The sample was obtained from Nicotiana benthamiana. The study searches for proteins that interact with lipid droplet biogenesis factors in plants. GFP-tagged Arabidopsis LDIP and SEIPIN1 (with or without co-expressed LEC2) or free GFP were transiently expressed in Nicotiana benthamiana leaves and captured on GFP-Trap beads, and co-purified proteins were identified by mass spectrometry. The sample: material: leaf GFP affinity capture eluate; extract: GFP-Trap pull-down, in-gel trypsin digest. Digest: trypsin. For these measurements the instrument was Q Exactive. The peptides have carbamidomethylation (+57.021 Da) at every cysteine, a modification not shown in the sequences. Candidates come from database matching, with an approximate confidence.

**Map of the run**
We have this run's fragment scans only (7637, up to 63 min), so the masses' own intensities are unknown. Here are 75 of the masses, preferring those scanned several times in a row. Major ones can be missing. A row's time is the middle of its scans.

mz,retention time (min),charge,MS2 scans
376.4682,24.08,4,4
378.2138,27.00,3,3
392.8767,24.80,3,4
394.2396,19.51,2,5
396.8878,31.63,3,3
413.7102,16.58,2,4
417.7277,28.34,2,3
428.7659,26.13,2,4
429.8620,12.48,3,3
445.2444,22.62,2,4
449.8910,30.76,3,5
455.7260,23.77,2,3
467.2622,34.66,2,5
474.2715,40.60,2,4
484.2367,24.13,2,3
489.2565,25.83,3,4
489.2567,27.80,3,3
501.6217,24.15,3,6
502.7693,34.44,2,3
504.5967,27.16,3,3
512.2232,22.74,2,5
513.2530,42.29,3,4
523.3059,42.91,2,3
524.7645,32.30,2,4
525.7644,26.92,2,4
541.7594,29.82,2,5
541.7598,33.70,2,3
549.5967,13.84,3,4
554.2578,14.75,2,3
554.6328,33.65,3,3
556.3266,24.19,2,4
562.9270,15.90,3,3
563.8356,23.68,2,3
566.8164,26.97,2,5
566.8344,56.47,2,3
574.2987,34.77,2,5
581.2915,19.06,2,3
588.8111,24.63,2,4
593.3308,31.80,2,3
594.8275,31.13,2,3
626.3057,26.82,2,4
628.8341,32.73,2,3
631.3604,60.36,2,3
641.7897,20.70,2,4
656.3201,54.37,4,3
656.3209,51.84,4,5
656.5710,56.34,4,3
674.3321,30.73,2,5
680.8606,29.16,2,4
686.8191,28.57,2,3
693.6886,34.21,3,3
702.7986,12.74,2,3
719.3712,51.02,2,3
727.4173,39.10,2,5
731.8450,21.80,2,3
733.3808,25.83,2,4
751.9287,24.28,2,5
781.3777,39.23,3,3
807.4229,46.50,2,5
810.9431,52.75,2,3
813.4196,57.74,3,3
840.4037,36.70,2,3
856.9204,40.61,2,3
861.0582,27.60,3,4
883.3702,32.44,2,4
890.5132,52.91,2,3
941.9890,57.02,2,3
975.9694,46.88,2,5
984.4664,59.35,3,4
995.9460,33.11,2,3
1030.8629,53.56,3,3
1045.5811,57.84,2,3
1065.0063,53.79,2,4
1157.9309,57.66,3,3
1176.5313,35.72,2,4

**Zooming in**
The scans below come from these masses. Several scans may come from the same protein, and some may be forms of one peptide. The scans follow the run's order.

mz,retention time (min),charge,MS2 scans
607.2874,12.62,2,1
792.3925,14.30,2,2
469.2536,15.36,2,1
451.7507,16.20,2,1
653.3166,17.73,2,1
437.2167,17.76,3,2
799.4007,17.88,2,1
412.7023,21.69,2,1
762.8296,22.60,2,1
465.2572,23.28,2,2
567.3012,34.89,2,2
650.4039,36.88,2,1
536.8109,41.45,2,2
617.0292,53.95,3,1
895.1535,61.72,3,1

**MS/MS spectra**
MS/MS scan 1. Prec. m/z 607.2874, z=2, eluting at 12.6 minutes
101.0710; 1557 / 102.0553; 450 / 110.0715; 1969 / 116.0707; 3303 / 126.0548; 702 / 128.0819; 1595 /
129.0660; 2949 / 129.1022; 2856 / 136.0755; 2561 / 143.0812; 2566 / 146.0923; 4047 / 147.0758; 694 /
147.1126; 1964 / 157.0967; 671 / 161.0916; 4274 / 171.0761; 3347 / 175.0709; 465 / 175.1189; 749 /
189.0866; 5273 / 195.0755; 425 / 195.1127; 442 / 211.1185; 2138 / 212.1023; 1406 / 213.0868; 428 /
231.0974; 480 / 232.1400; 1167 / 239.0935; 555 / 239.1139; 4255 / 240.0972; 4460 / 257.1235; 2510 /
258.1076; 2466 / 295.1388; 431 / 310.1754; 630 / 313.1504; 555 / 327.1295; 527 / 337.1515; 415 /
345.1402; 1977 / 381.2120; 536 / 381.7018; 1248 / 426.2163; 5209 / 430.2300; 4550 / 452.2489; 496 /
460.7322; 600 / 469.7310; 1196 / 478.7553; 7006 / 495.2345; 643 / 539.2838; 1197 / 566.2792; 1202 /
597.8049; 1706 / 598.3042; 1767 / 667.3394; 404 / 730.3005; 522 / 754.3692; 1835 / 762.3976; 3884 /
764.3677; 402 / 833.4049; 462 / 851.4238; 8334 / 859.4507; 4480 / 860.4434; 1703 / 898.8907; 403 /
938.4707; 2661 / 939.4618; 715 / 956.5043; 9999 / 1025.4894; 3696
Peptide candidates:
1) STSSPSQSAAYK (0.99)
Protein: Pyruvate kinase isozyme G, chloroplastic (Q40546, Nicotiana tabacum)
Peak labels: 147.11 (y1 +K) | 310.18 (y2 +Y) | 381.21 (y3 +A) | 452.25 (y4 +A) | 539.28 (y5 +S) | 667.34 (y6 +Q) | 754.37 (y7 +S) | 851.42 (y8 +P) | 426.22 (y8²⁺) | 469.73 (y9²⁺ +S) | 1025.49 (y10 +S) | 189.09 (b2 +ST) | 129.10 (y1-H2O) | 171.08 (b2-H2O) | 258.11 (b3-H2O) | 345.14 (b4-H2O) | 161.09 (a2) | 295.14 (int PSQ-H2O) | 313.15 (int PSQ) | 101.07 (immonium Q) | 136.08 (immonium Y)

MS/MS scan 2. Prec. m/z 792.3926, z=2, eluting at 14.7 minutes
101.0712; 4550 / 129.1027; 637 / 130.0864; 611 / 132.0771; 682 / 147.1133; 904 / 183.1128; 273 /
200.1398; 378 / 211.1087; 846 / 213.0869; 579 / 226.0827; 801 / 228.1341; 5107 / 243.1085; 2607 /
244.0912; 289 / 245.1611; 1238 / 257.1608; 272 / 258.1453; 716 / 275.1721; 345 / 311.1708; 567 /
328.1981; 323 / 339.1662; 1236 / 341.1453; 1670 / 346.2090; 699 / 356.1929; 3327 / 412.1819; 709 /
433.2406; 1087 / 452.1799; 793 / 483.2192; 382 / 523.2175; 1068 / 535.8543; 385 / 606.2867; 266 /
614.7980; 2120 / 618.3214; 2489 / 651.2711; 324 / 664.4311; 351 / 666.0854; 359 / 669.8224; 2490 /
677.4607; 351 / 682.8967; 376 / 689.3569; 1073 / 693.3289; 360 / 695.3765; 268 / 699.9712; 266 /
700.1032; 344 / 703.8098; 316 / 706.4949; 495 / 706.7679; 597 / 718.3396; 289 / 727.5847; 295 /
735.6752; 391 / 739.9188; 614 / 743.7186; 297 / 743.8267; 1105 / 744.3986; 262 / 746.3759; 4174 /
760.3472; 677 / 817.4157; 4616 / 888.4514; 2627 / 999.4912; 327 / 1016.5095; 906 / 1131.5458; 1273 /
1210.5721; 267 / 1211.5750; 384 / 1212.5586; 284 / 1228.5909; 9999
Peptide candidates:
1) INQPDQGAGGAQTAQK (0.90)
2) INQPDQAGGGAQTAQK (0.05)
These differ by one swap of neighbours.
Protein: a variant or close relative of Ras-related protein RABE1c-like (LOC104213704, A0A1U7VI67, Nicotiana sylvestris)
Peak labels under the best match: 147.11 (y1 +K) | 275.17 (y2 +Q) | 346.21 (y3 +A) | 888.45 (y10) | 1016.51 (y11 +Q) | 1131.55 (y12 +D) | 1228.59 (y13 +P) | 614.80 (y13²⁺) | 228.13 (b2 +IN) | 356.19 (b3 +Q) | 129.10 (y1-H2O) | 130.09 (y1-NH3) | 257.16 (y2-H2O) | 258.15 (y2-NH3) | 999.49 (y11-NH3) | 1210.57 (y13-H2O) | 1211.58 (y13-NH3) | 606.29 (y13-NH3²⁺) | 669.82 (y14-H2O²⁺) | 211.11 (b2-NH3) | 339.17 (b3-NH3) | 200.14 (a2) | 328.20 (a3) | 213.09 (int PD) | 243.11 (int NQ) | 244.09 (int DQ) | 341.15 (int QPD) | 101.07 (immonium Q)

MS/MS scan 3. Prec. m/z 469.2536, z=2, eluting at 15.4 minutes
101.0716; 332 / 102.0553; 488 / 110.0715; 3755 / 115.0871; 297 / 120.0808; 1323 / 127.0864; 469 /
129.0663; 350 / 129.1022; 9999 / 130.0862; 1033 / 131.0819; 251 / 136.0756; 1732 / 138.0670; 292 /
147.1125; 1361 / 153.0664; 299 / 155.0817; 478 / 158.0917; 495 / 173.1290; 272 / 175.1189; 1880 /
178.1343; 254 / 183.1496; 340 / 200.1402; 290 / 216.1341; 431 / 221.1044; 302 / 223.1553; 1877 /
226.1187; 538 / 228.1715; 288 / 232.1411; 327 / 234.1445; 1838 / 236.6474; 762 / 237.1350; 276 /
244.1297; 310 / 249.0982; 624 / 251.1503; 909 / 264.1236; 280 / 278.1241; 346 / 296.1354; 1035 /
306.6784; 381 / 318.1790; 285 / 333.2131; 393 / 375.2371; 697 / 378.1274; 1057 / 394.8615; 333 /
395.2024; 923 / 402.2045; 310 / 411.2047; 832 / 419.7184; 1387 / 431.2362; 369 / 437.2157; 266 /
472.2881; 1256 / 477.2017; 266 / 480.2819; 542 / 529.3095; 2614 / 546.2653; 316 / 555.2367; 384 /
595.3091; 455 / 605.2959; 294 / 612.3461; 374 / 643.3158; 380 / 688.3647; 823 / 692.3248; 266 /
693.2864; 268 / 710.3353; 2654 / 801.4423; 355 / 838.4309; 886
Peptide candidates:
1) VKDDFVSK (0.99)
Protein: Vesicle-associated membrane protein 722-like (LOC104211969, A0A1U7UZ40, Nicotiana sylvestris)
Peak labels: 147.11 (y1 +K) | 234.14 (y2 +S) | 333.21 (y3 +V) | 480.28 (y4 +F) | 595.31 (y5 +D) | 710.34 (y6 +D) | 838.43 (y7 +K) | 419.72 (y7²⁺) | 228.17 (b2 +VK) | 605.30 (b5 +DDF) | 129.10 (y1-H2O) | 130.09 (y1-NH3) | 216.13 (y2-H2O) | 692.32 (y6-H2O) | 411.20 (y7-NH3²⁺) | 221.10 (b4-NH3²⁺) | 378.13 (int DDF) | 477.20 (int DDFV) | 120.08 (immonium F)
Probably co-isolated: SAHVCSSM(+15.99)GPSIR, 3+, precursor 468.88. Ions: 175.12 (y1) | 296.14 (b3) | 375.24 (y3) | 395.20 (b4) | 472.29 (y4) | 529.31 (y5) | 555.24 (b5)

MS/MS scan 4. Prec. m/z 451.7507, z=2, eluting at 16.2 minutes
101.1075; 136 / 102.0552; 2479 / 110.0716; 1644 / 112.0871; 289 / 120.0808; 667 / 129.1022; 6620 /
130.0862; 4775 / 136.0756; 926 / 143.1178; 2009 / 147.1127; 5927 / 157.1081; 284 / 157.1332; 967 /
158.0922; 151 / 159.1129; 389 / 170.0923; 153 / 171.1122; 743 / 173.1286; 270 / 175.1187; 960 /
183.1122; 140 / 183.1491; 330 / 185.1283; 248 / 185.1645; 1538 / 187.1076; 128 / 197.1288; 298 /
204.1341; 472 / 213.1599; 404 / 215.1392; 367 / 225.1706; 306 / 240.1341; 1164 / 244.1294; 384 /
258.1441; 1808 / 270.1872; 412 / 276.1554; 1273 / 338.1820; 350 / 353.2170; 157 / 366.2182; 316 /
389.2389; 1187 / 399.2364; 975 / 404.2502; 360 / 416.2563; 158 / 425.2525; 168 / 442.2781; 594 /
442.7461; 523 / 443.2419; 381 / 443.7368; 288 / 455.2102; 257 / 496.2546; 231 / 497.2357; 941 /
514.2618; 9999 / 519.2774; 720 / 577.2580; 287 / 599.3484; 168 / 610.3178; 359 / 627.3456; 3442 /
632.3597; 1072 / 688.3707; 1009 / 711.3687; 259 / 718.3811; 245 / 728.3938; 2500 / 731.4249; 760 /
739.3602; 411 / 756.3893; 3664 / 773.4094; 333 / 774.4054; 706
Peptide candidates:
1) RIEDLEK (0.98)
Protein: Obg-like ATPase 1 (LOC104248933, A0A1U7YXY2, Nicotiana sylvestris)
Peak labels: 147.11 (y1 +K) | 276.16 (y2 +E) | 389.24 (y3 +L) | 399.24 (b3 +RIE) | 514.26 (b4 +D) | 627.35 (b5 +L) | 756.39 (b6 +E) | 129.10 (y1-H2O) | 130.09 (y1-NH3) | 258.14 (y2-H2O) | 496.25 (b4-H2O) | 497.24 (b4-NH3) | 610.32 (b5-NH3) | 739.36 (b6-NH3) | 599.35 (a5) | 728.39 (a6) | 442.75 (parent-H2O²⁺) | 443.24 (parent-NH3²⁺) | 101.11 (immonium K) | 102.06 (immonium E) | 112.09 (immonium R-NH3)

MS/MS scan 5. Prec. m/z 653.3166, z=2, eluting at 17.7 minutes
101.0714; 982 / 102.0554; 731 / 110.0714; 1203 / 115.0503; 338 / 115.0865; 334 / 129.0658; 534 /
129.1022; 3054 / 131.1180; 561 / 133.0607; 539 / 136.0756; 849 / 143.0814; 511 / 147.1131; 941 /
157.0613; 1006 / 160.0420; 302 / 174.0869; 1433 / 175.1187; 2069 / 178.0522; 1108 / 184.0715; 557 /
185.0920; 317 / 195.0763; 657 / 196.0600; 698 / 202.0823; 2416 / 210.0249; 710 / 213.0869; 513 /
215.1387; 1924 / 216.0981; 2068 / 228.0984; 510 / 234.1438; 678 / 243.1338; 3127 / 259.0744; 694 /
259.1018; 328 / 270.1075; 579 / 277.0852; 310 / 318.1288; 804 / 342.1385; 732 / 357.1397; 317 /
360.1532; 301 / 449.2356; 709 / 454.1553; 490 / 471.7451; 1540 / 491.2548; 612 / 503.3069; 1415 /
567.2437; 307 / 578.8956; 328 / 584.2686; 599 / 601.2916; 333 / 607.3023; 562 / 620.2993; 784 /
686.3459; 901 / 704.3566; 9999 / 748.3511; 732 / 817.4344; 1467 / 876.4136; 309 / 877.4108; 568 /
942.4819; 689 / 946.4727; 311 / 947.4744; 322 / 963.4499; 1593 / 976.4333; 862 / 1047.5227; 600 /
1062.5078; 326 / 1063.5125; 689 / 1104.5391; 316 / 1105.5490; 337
Peptide candidates:
1) NSGTELPGTSQSK (0.99)
Protein: Stomatin-like protein 2, mitochondrial (LOC104233711, A0A1U7X6Z6, Nicotiana sylvestris)
Peak labels: 147.11 (y1 +K) | 234.14 (y2 +S) | 449.24 (y4 +SQ) | 607.30 (y6 +GT) | 704.36 (y7 +P) | 817.43 (y8 +L) | 946.47 (y9 +E) | 1047.52 (y10 +T) | 1104.54 (y11 +G) | 202.08 (b2 +NS) | 259.10 (b3 +G) | 360.15 (b4 +T) | 129.10 (y1-H2O) | 686.35 (y7-H2O) | 184.07 (b2-H2O) | 342.14 (b4-H2O) | 584.27 (b6-H2O) | 174.09 (a2) | 101.07 (immonium Q) | 102.06 (immonium E) | 947.47 (y9 iso1) | 1105.55 (y11 iso1)

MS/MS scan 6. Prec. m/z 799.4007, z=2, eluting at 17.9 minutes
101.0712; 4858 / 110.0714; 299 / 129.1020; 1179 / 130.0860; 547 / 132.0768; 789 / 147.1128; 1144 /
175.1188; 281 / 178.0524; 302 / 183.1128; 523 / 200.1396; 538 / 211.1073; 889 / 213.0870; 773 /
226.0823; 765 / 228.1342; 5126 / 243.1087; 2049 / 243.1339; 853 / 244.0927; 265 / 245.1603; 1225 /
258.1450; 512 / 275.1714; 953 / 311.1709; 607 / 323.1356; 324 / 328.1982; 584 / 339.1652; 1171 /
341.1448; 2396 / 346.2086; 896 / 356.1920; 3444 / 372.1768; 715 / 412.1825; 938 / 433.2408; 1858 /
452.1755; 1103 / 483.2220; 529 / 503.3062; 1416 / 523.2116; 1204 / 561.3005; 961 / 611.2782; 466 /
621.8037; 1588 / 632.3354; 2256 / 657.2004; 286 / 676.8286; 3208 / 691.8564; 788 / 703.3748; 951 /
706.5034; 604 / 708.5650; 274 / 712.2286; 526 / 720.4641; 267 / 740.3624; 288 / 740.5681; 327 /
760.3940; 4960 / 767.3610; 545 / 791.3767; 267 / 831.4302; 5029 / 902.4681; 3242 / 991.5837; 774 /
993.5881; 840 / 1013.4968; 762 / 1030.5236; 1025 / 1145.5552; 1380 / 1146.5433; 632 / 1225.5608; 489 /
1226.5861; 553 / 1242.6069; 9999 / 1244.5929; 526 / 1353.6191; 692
Peptide candidates:
1) INQPDQAAGAAQSAQK (0.99)
Protein: Ras-related protein RABE1c-like (LOC104213704, A0A1U7VI67, Nicotiana sylvestris)
Peak labels: 147.11 (y1 +K) | 275.17 (y2 +Q) | 346.21 (y3 +A) | 433.24 (y4 +S) | 561.30 (y5 +Q) | 632.34 (y6 +A) | 703.37 (y7 +A) | 760.39 (y8 +G) | 831.43 (y9 +A) | 902.47 (y10 +A) | 1030.52 (y11 +Q) | 1145.56 (y12 +D) | 1242.61 (y13 +P) | 621.80 (y13²⁺) | 228.13 (b2 +IN) | 356.19 (b3 +Q) | 767.36 (b7) | 129.10 (y1-H2O) | 130.09 (y1-NH3) | 258.15 (y2-NH3) | 1013.50 (y11-NH3) | 676.83 (y14-H2O²⁺) | 211.11 (b2-NH3) | 339.17 (b3-NH3) | 200.14 (a2) | 328.20 (a3) | 213.09 (int PD) | 243.11 (int NQ) | 244.09 (int DQ) | 341.14 (int QPD) | 412.18 (int PDQA) | 483.22 (int PDQAA) | 101.07 (immonium Q)

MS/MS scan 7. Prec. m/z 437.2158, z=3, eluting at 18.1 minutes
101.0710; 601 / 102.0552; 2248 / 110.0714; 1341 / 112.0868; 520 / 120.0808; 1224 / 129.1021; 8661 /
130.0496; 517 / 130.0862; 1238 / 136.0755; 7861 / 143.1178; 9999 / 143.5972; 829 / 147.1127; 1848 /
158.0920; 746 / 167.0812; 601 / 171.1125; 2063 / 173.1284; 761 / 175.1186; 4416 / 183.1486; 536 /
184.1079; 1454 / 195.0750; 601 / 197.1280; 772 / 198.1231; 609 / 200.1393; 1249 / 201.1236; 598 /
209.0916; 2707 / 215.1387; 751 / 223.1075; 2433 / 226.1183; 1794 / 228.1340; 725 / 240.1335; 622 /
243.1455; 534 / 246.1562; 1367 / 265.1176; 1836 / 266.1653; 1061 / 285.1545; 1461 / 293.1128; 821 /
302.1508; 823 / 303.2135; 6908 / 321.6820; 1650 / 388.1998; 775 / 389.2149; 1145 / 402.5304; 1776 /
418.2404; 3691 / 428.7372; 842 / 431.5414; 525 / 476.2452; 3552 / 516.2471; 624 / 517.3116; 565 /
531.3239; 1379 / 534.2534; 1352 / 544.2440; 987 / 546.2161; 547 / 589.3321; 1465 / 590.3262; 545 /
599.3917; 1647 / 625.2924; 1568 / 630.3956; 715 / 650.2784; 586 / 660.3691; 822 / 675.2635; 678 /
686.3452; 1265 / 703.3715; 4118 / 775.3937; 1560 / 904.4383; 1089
Peptide candidates:
1) KYNEGESGINAK (0.55)
Protein: Cytochrome P450 71A3-like isoform X1 (LOC107772738, A0AC58UED1, Nicotiana tabacum), if the peptide is right
Peak labels: 147.11 (y1 +K) | 589.33 (y6) | 775.39 (y8 +GE) | 388.20 (y8²⁺) | 904.44 (y9 +E) | 302.15 (y9³⁺) | 129.10 (y1-H2O) | 130.09 (y1-NH3) | 200.14 (y2-H2O) | 201.12 (y2-NH3) | 431.54 (parent-NH3³⁺) | 102.06 (immonium E) | 136.08 (immonium Y)

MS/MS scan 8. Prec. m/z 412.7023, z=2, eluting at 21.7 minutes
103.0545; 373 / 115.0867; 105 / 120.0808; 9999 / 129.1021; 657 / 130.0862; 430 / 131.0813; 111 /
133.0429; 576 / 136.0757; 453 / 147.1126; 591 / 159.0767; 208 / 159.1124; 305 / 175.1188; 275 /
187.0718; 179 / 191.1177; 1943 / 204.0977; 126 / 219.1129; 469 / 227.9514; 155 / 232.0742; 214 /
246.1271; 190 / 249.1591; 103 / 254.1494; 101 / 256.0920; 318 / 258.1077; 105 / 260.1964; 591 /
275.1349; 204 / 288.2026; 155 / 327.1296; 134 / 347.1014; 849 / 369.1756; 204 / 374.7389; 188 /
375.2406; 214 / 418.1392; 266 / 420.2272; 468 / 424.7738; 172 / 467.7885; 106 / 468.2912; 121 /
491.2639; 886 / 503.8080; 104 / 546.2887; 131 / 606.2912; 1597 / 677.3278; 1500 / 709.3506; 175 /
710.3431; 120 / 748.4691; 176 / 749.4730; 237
Peptide candidates:
1) FADACLK (0.99)
Protein: malate dehydrogenase (LOC107797501, A0A1S4AGW0, Nicotiana tabacum)
Peak labels: 147.11 (y1 +K) | 260.20 (y2 +L) | 420.23 (y3 +C) | 491.26 (y4 +A) | 606.29 (y5 +D) | 677.33 (y6 +A) | 219.11 (b2 +FA) | 129.10 (y1-H2O) | 130.09 (y1-NH3) | 191.12 (a2) | 159.08 (int AD-CO) | 187.07 (int AD) | 232.07 (int AC) | 258.11 (int ADA) | 347.10 (int DAC) | 418.14 (int ADAC) | 120.08 (immonium F) | 133.04 (immonium C(cam))

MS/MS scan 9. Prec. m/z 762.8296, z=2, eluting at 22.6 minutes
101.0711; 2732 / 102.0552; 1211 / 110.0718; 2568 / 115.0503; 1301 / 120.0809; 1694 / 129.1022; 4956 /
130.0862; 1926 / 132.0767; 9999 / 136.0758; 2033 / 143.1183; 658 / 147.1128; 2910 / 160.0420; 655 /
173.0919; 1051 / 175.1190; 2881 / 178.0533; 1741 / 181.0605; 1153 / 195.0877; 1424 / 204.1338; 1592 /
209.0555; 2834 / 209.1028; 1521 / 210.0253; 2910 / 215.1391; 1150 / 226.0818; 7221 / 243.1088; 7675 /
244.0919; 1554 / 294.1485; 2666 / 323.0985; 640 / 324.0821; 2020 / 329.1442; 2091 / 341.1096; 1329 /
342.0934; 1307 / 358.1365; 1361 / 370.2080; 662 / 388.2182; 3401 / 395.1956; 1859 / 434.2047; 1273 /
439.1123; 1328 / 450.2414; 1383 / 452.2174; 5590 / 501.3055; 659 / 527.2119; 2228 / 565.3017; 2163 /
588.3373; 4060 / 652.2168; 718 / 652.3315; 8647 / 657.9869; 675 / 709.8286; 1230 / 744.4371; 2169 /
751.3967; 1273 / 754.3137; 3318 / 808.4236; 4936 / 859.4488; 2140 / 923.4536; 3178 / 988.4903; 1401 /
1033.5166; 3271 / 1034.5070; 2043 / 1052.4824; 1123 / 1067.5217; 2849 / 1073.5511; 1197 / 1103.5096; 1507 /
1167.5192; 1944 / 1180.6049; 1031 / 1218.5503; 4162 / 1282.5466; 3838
Peptide candidates:
1) NQDDEDGVSLGTM(+15.99)K (0.99)
Protein: Uncharacterized protein LOC104215981 (LOC104215981, A0A1U7VQS7, Nicotiana sylvestris)
Peak labels: 147.11 (y1 +K) | 294.15 (y2 +M(+15.99)) | 395.20 (y3 +T) | 452.22 (y4 +G) | 565.30 (y5 +L) | 652.33 (y6 +S) | 751.40 (y7 +V) | 808.42 (y8 +G) | 923.45 (y9 +D) | 1167.52 (y11 +DE) | 1282.55 (y12 +D) | 243.11 (b2 +NQ) | 358.14 (b3 +D) | 129.10 (y1-H2O) | 130.09 (y1-NH3) | 388.22 (y4-CH4SO) | 434.20 (y4-H2O) | 501.31 (y5-CH4SO) | 588.34 (y6-CH4SO) | 859.45 (y9-CH4SO) | 988.49 (y10-CH4SO) | 1218.55 (y12-CH4SO) | 226.08 (b2-NH3) | 341.11 (b3-NH3) | 754.31 (parent-NH3²⁺) | 244.09 (int QD) | 101.07 (immonium Q) | 102.06 (immonium E)

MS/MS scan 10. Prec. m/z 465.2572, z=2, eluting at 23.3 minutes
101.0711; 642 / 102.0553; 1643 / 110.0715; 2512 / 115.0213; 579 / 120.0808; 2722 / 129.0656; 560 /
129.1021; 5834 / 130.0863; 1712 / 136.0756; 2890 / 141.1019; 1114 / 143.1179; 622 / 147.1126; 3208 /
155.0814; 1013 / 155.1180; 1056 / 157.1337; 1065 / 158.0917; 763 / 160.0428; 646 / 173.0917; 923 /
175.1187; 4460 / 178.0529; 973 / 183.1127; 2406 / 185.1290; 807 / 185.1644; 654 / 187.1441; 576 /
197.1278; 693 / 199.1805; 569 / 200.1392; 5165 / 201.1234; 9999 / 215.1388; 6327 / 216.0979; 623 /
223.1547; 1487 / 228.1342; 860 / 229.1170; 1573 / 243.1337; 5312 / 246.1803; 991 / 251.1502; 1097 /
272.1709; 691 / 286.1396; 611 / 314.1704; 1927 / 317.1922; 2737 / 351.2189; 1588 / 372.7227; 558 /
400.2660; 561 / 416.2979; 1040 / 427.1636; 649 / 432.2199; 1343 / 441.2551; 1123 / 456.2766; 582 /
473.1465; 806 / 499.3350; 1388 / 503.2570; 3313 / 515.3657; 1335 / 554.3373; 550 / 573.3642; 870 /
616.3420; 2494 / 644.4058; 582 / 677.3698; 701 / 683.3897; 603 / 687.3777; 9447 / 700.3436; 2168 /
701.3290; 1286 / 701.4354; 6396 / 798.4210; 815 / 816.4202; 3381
Peptide candidates:
1) IEALADAAR (0.99)
Protein: Large ribosomal subunit protein uL18c (LOC104248729, A0A1U7YGV0, Nicotiana sylvestris)
Peak labels: 175.12 (y1 +R) | 317.19 (y3 +AA) | 432.22 (y4 +D) | 503.26 (y5 +A) | 616.34 (y6 +L) | 687.38 (y7 +A) | 816.42 (y8 +E) | 243.13 (b2 +IE) | 314.17 (b3 +A) | 158.09 (y1-NH3) | 215.14 (a2) | 102.06 (immonium E)
Probably co-isolated: RVNALENVVKPR, 3+, precursor 465.61. Ions: 272.17 (y2) | 400.27 (y3) | 441.26 (b4) | 499.34 (y4) | 554.34 (b5)

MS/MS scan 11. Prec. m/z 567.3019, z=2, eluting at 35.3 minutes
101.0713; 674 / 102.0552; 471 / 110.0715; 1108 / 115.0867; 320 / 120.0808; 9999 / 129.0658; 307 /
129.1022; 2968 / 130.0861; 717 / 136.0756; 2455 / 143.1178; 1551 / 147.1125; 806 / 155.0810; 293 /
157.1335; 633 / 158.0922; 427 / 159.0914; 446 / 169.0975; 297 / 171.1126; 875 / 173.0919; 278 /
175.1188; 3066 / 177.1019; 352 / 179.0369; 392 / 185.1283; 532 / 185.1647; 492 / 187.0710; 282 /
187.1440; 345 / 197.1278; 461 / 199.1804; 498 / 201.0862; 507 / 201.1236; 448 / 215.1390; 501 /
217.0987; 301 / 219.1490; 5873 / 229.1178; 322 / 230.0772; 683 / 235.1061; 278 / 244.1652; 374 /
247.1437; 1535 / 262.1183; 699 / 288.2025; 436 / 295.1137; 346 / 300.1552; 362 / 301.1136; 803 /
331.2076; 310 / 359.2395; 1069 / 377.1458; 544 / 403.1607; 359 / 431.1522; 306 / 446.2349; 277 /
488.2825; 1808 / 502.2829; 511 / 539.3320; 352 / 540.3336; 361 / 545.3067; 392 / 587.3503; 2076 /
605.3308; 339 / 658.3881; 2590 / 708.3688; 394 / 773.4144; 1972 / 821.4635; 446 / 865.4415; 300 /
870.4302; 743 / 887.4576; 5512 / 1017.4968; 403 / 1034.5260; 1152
Peptide candidates:
1) VFNDAVEALR (0.99)
Protein: beta-ketoacyl-[acyl-carrier-protein] synthase I (LOC104218880, A0A1U7VN28, Nicotiana sylvestris)
Peak labels: 175.12 (y1 +R) | 288.20 (y2 +L) | 359.24 (y3 +A) | 488.28 (y4 +E) | 587.35 (y5 +V) | 658.39 (y6 +A) | 773.41 (y7 +D) | 887.46 (y8 +N) | 1034.53 (y9 +F) | 247.14 (b2 +VF) | 158.09 (y1-NH3) | 870.43 (y8-NH3) | 1017.50 (y9-NH3) | 219.15 (a2) | 143.12 (int AV-CO) | 157.13 (int AL-CO) | 171.11 (int AV) | 173.09 (int EA-CO) | 185.13 (int AL) | 187.07 (int DA) | 201.09 (int EA) | 201.12 (int VE-CO) | 229.12 (int VE) | 230.08 (int ND) | 262.12 (int FN) | 300.16 (int AVE) | 301.11 (int NDA) | 377.15 (int FND) | 102.06 (immonium E) | 120.08 (immonium F)

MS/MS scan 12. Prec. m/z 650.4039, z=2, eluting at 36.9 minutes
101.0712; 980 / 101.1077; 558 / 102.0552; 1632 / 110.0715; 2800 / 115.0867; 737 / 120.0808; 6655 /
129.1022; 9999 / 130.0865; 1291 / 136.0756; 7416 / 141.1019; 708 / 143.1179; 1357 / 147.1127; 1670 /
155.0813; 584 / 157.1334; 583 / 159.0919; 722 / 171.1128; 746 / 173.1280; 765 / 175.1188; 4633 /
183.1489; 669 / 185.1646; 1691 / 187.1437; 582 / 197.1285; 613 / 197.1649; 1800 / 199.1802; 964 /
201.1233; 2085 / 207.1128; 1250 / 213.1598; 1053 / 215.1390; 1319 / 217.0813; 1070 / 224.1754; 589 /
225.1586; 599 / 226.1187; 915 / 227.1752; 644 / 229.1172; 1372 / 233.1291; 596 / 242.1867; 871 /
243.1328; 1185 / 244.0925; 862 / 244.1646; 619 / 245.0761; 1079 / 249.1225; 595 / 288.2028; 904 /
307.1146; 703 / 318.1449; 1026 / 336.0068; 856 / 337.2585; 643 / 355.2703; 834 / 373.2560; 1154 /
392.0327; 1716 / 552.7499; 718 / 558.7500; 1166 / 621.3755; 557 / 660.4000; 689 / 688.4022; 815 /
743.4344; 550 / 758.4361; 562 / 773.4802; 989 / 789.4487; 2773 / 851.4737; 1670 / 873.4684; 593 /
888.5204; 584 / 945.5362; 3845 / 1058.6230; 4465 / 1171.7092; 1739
Peptide candidates:
1) KLLGVTSLDVVR (0.99)
Protein: malate dehydrogenase (LOC107797501, A0A1S4AGW0, Nicotiana tabacum)
Peak labels: 175.12 (y1 +R) | 373.26 (y3 +VV) | 688.40 (y6 +SLD) | 789.45 (y7 +T) | 888.52 (y8 +V) | 945.54 (y9 +G) | 1058.62 (y10 +L) | 1171.71 (y11 +L) | 242.19 (b2 +KL) | 355.27 (b3 +L) | 224.18 (b2-H2O) | 225.16 (b2-NH3) | 337.26 (b3-H2O) | 101.11 (a1)

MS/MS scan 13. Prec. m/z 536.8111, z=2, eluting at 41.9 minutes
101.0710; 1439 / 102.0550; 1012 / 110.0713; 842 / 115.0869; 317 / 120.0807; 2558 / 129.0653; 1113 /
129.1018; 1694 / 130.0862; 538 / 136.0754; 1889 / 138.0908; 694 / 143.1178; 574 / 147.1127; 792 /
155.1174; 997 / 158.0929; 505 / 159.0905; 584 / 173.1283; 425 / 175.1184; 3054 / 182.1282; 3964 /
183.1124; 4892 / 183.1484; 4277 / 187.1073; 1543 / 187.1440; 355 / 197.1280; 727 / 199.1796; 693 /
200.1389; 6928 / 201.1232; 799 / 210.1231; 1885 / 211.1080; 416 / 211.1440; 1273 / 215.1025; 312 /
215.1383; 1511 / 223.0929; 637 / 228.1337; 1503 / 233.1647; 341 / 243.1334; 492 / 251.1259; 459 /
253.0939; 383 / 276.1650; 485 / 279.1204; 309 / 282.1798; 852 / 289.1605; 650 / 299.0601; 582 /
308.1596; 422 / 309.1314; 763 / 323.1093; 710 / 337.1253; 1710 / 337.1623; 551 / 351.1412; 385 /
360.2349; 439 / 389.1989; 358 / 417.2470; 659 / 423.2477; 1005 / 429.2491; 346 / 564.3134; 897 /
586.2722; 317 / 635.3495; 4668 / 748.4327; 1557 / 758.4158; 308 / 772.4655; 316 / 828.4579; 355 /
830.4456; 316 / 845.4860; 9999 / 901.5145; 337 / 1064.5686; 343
Peptide candidates:
1) QVPIAFLER (0.99)
Protein: Vesicle-associated membrane protein 722-like (LOC104211969, A0A1U7UZ40, Nicotiana sylvestris)
Peak labels: 175.12 (y1 +R) | 417.25 (y3 +LE) | 564.31 (y4 +F) | 635.35 (y5 +A) | 748.43 (y6 +I) | 845.49 (y7 +P) | 423.25 (y7²⁺) | 228.13 (b2 +QV) | 158.09 (y1-NH3) | 828.46 (y7-NH3) | 210.12 (b2-H2O) | 211.11 (b2-NH3) | 308.16 (b3-NH3) | 101.07 (a1) | 200.14 (a2) | 183.15 (int PI-CO) | 197.13 (int VP) | 211.14 (int PI) | 215.14 (int LE-CO) | 243.13 (int LE) | 282.18 (int PIA) | 429.25 (int PIAF) | 102.06 (immonium E) | 120.08 (immonium F)

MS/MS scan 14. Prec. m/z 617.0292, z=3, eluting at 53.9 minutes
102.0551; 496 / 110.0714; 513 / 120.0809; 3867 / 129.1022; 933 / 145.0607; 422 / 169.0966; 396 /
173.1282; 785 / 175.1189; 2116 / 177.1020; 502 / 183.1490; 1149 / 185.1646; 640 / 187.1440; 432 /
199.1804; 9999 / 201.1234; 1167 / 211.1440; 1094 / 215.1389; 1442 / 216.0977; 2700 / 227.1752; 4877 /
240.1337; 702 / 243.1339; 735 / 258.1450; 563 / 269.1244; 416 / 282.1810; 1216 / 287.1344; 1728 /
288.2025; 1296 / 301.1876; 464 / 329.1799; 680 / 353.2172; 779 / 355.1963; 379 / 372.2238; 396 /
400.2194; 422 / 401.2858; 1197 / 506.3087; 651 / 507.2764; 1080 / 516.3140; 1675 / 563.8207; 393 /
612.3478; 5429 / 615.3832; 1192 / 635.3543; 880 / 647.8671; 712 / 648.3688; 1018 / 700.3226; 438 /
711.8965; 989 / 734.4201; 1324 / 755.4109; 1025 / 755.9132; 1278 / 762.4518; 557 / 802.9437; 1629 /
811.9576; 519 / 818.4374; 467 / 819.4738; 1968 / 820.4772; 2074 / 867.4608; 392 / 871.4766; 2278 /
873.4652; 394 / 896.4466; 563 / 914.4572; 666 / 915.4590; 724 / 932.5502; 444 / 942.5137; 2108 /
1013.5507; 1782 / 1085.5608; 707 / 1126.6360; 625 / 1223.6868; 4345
Peptide candidates:
1) LILSGAAPLAAHVEAFLR (0.99)
Protein: Long-chain-fatty-acid--CoA ligase (LOC104229500, A0A1U7WKG5, Nicotiana sylvestris)
Peak labels: 175.12 (y1 +R) | 288.20 (y2 +L) | 506.31 (y4 +AF) | 635.35 (y5 +E) | 734.42 (y6 +V) | 871.48 (y7 +H) | 942.51 (y8 +A) | 1013.55 (y9 +A) | 507.28 (y9²⁺) | 1126.64 (y10 +L) | 563.82 (y10²⁺) | 1223.69 (y11 +P) | 612.35 (y11²⁺) | 647.87 (y12²⁺ +A) | 711.90 (y14²⁺ +GA) | 755.41 (y15²⁺ +S) | 811.96 (y16²⁺ +L) | 227.18 (b2 +LI) | 802.94 (y16-H2O²⁺) | 199.18 (a2) | 145.06 (int SG) | 169.10 (int AP) | 173.13 (int LS-CO) | 183.15 (int PL-CO) | 201.12 (int LS) | 211.14 (int PL) | 216.10 (int SGA) | 240.13 (int AAP) | 258.15 (int LSG) | 282.18 (int APL) | 287.13 (int SGAA) | 329.18 (int LSGA) | 353.22 (int AAPL) | 102.06 (immonium E) | 110.07 (immonium H) | 120.08 (immonium F) | 648.37 (y12²⁺ iso1) | 755.91 (y15²⁺ iso1)

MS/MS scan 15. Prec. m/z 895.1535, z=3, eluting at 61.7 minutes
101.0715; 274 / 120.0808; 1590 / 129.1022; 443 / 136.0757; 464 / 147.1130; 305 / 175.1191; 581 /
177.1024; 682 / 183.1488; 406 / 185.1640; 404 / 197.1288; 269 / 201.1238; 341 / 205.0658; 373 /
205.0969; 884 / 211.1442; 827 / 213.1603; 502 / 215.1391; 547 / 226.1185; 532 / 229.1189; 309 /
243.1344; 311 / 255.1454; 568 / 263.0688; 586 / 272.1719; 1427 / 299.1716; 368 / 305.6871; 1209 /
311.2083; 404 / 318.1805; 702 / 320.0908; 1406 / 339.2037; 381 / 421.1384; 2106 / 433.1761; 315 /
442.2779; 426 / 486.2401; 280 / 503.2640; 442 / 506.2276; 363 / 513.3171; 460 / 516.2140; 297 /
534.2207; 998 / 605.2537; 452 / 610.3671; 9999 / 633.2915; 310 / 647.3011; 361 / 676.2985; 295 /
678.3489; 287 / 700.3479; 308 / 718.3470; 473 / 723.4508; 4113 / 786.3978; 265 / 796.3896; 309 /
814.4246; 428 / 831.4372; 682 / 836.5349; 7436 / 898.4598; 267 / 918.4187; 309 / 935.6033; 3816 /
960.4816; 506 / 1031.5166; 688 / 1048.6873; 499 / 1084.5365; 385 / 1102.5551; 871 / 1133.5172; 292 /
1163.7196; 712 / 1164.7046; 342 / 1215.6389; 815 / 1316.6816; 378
Peptide candidates:
1) GFLGQSQLEAALTGM(+15.99)DLVIIPAGIPR (0.99)
Protein: malate dehydrogenase (LOC107797501, A0A1S4AGW0, Nicotiana tabacum)
Peak labels: 175.12 (y1 +R) | 272.17 (y2 +P) | 442.28 (y4 +GI) | 513.32 (y5 +A) | 610.37 (y6 +P) | 305.69 (y6²⁺) | 723.45 (y7 +I) | 836.53 (y8 +I) | 935.60 (y9 +V) | 1048.69 (y10 +L) | 1163.72 (y11 +D) | 205.10 (b2 +GF) | 318.18 (b3 +L) | 503.26 (b5 +GQ) | 718.35 (b7 +SQ) | 831.44 (b8 +L) | 960.48 (b9 +E) | 1031.52 (b10 +A) | 1102.56 (b11 +A) | 1215.64 (b12 +L) | 1316.68 (b13 +T) | 255.15 (y2-NH3) | 486.24 (b5-NH3) | 700.35 (b7-H2O) | 1084.54 (b11-H2O) | 177.10 (a2) | 183.15 (int IP-CO) | 185.16 (int LV-CO) | 197.13 (int LT-H2O) | 201.12 (int DL-CO) | 205.07 (int GM(+15.99)) | 211.14 (int IP) | 213.16 (int LV) | 215.14 (int LT) | 226.12 (int PAG) | 229.12 (int DL) | 243.13 (int LE) | 263.07 (int M(+15.99)D) | 299.17 (int LGQ) | 320.09 (int GM(+15.99)D) | 339.20 (int IPAG) | 421.14 (int TGM(+15.99)D) | 433.18 (int GM(+15.99)DL) | 101.07 (immonium Q) | 120.08 (immonium F)

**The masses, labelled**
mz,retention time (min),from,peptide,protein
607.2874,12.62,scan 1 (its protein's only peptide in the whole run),STSSPSQSAAYK,"Pyruvate kinase isozyme G, chloroplastic (Q40546) (rests on one peptide)"
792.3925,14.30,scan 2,INQPDQGAGGAQTAQK,a variant or close relative of Ras-related protein RABE1c-like (A0A1U7VI67)
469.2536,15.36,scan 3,VKDDFVSK,Vesicle-associated membrane protein 722-like (A0A1U7UZ40)
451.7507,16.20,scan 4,RIEDLEK,Obg-like ATPase 1 (A0A1U7YXY2)
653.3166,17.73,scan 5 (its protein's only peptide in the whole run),NSGTELPGTSQSK,"Stomatin-like protein 2, mitochondrial (A0A1U7X6Z6) (rests on one peptide)"
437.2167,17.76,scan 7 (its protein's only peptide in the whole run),KYNEGESGINAK (uncertain),"Cytochrome P450 71A3-like isoform X1 (A0AC58UED1), if the peptide is right (rests on one peptide)"
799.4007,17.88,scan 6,INQPDQAAGAAQSAQK,Ras-related protein RABE1c-like (A0A1U7VI67)
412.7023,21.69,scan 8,FADACLK,malate dehydrogenase (A0A1S4AGW0)
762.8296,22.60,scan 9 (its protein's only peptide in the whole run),NQDDEDGVSLGTM(+15.99)K,Uncharacterized protein LOC104215981 (A0A1U7VQS7) (rests on one peptide)
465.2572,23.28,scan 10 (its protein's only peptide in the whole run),IEALADAAR,Large ribosomal subunit protein uL18c (A0A1U7YGV0) (rests on one peptide)
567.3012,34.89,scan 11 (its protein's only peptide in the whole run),VFNDAVEALR,beta-ketoacyl-[acyl-carrier-protein] synthase I (A0A1U7VN28) (rests on one peptide)
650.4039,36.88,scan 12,KLLGVTSLDVVR,malate dehydrogenase (A0A1S4AGW0)
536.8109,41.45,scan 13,QVPIAFLER,Vesicle-associated membrane protein 722-like (A0A1U7UZ40)
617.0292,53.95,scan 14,LILSGAAPLAAHVEAFLR,Long-chain-fatty-acid--CoA ligase (A0A1U7WKG5)
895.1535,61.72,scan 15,GFLGQSQLEAALTGM(+15.99)DLVIIPAGIPR,malate dehydrogenase (A0A1S4AGW0)

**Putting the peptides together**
- Scans 2 and 6: 2 peptides of Ras-related protein RABE1c-like (LOC104213704, A0A1U7VI67, Nicotiana sylvestris) or of its close relatives.
- Scans 3 and 13: 2 peptides of Vesicle-associated membrane protein 722-like (LOC104211969, A0A1U7UZ40, Nicotiana sylvestris). These scans cover residues 77-93 of its 222 residues.
- Scans 8, 12 and 15: 3 peptides of malate dehydrogenase (LOC107797501, A0A1S4AGW0, Nicotiana tabacum). These scans cover residues 100-125, 186-197 and 279-285 of its 357 residues.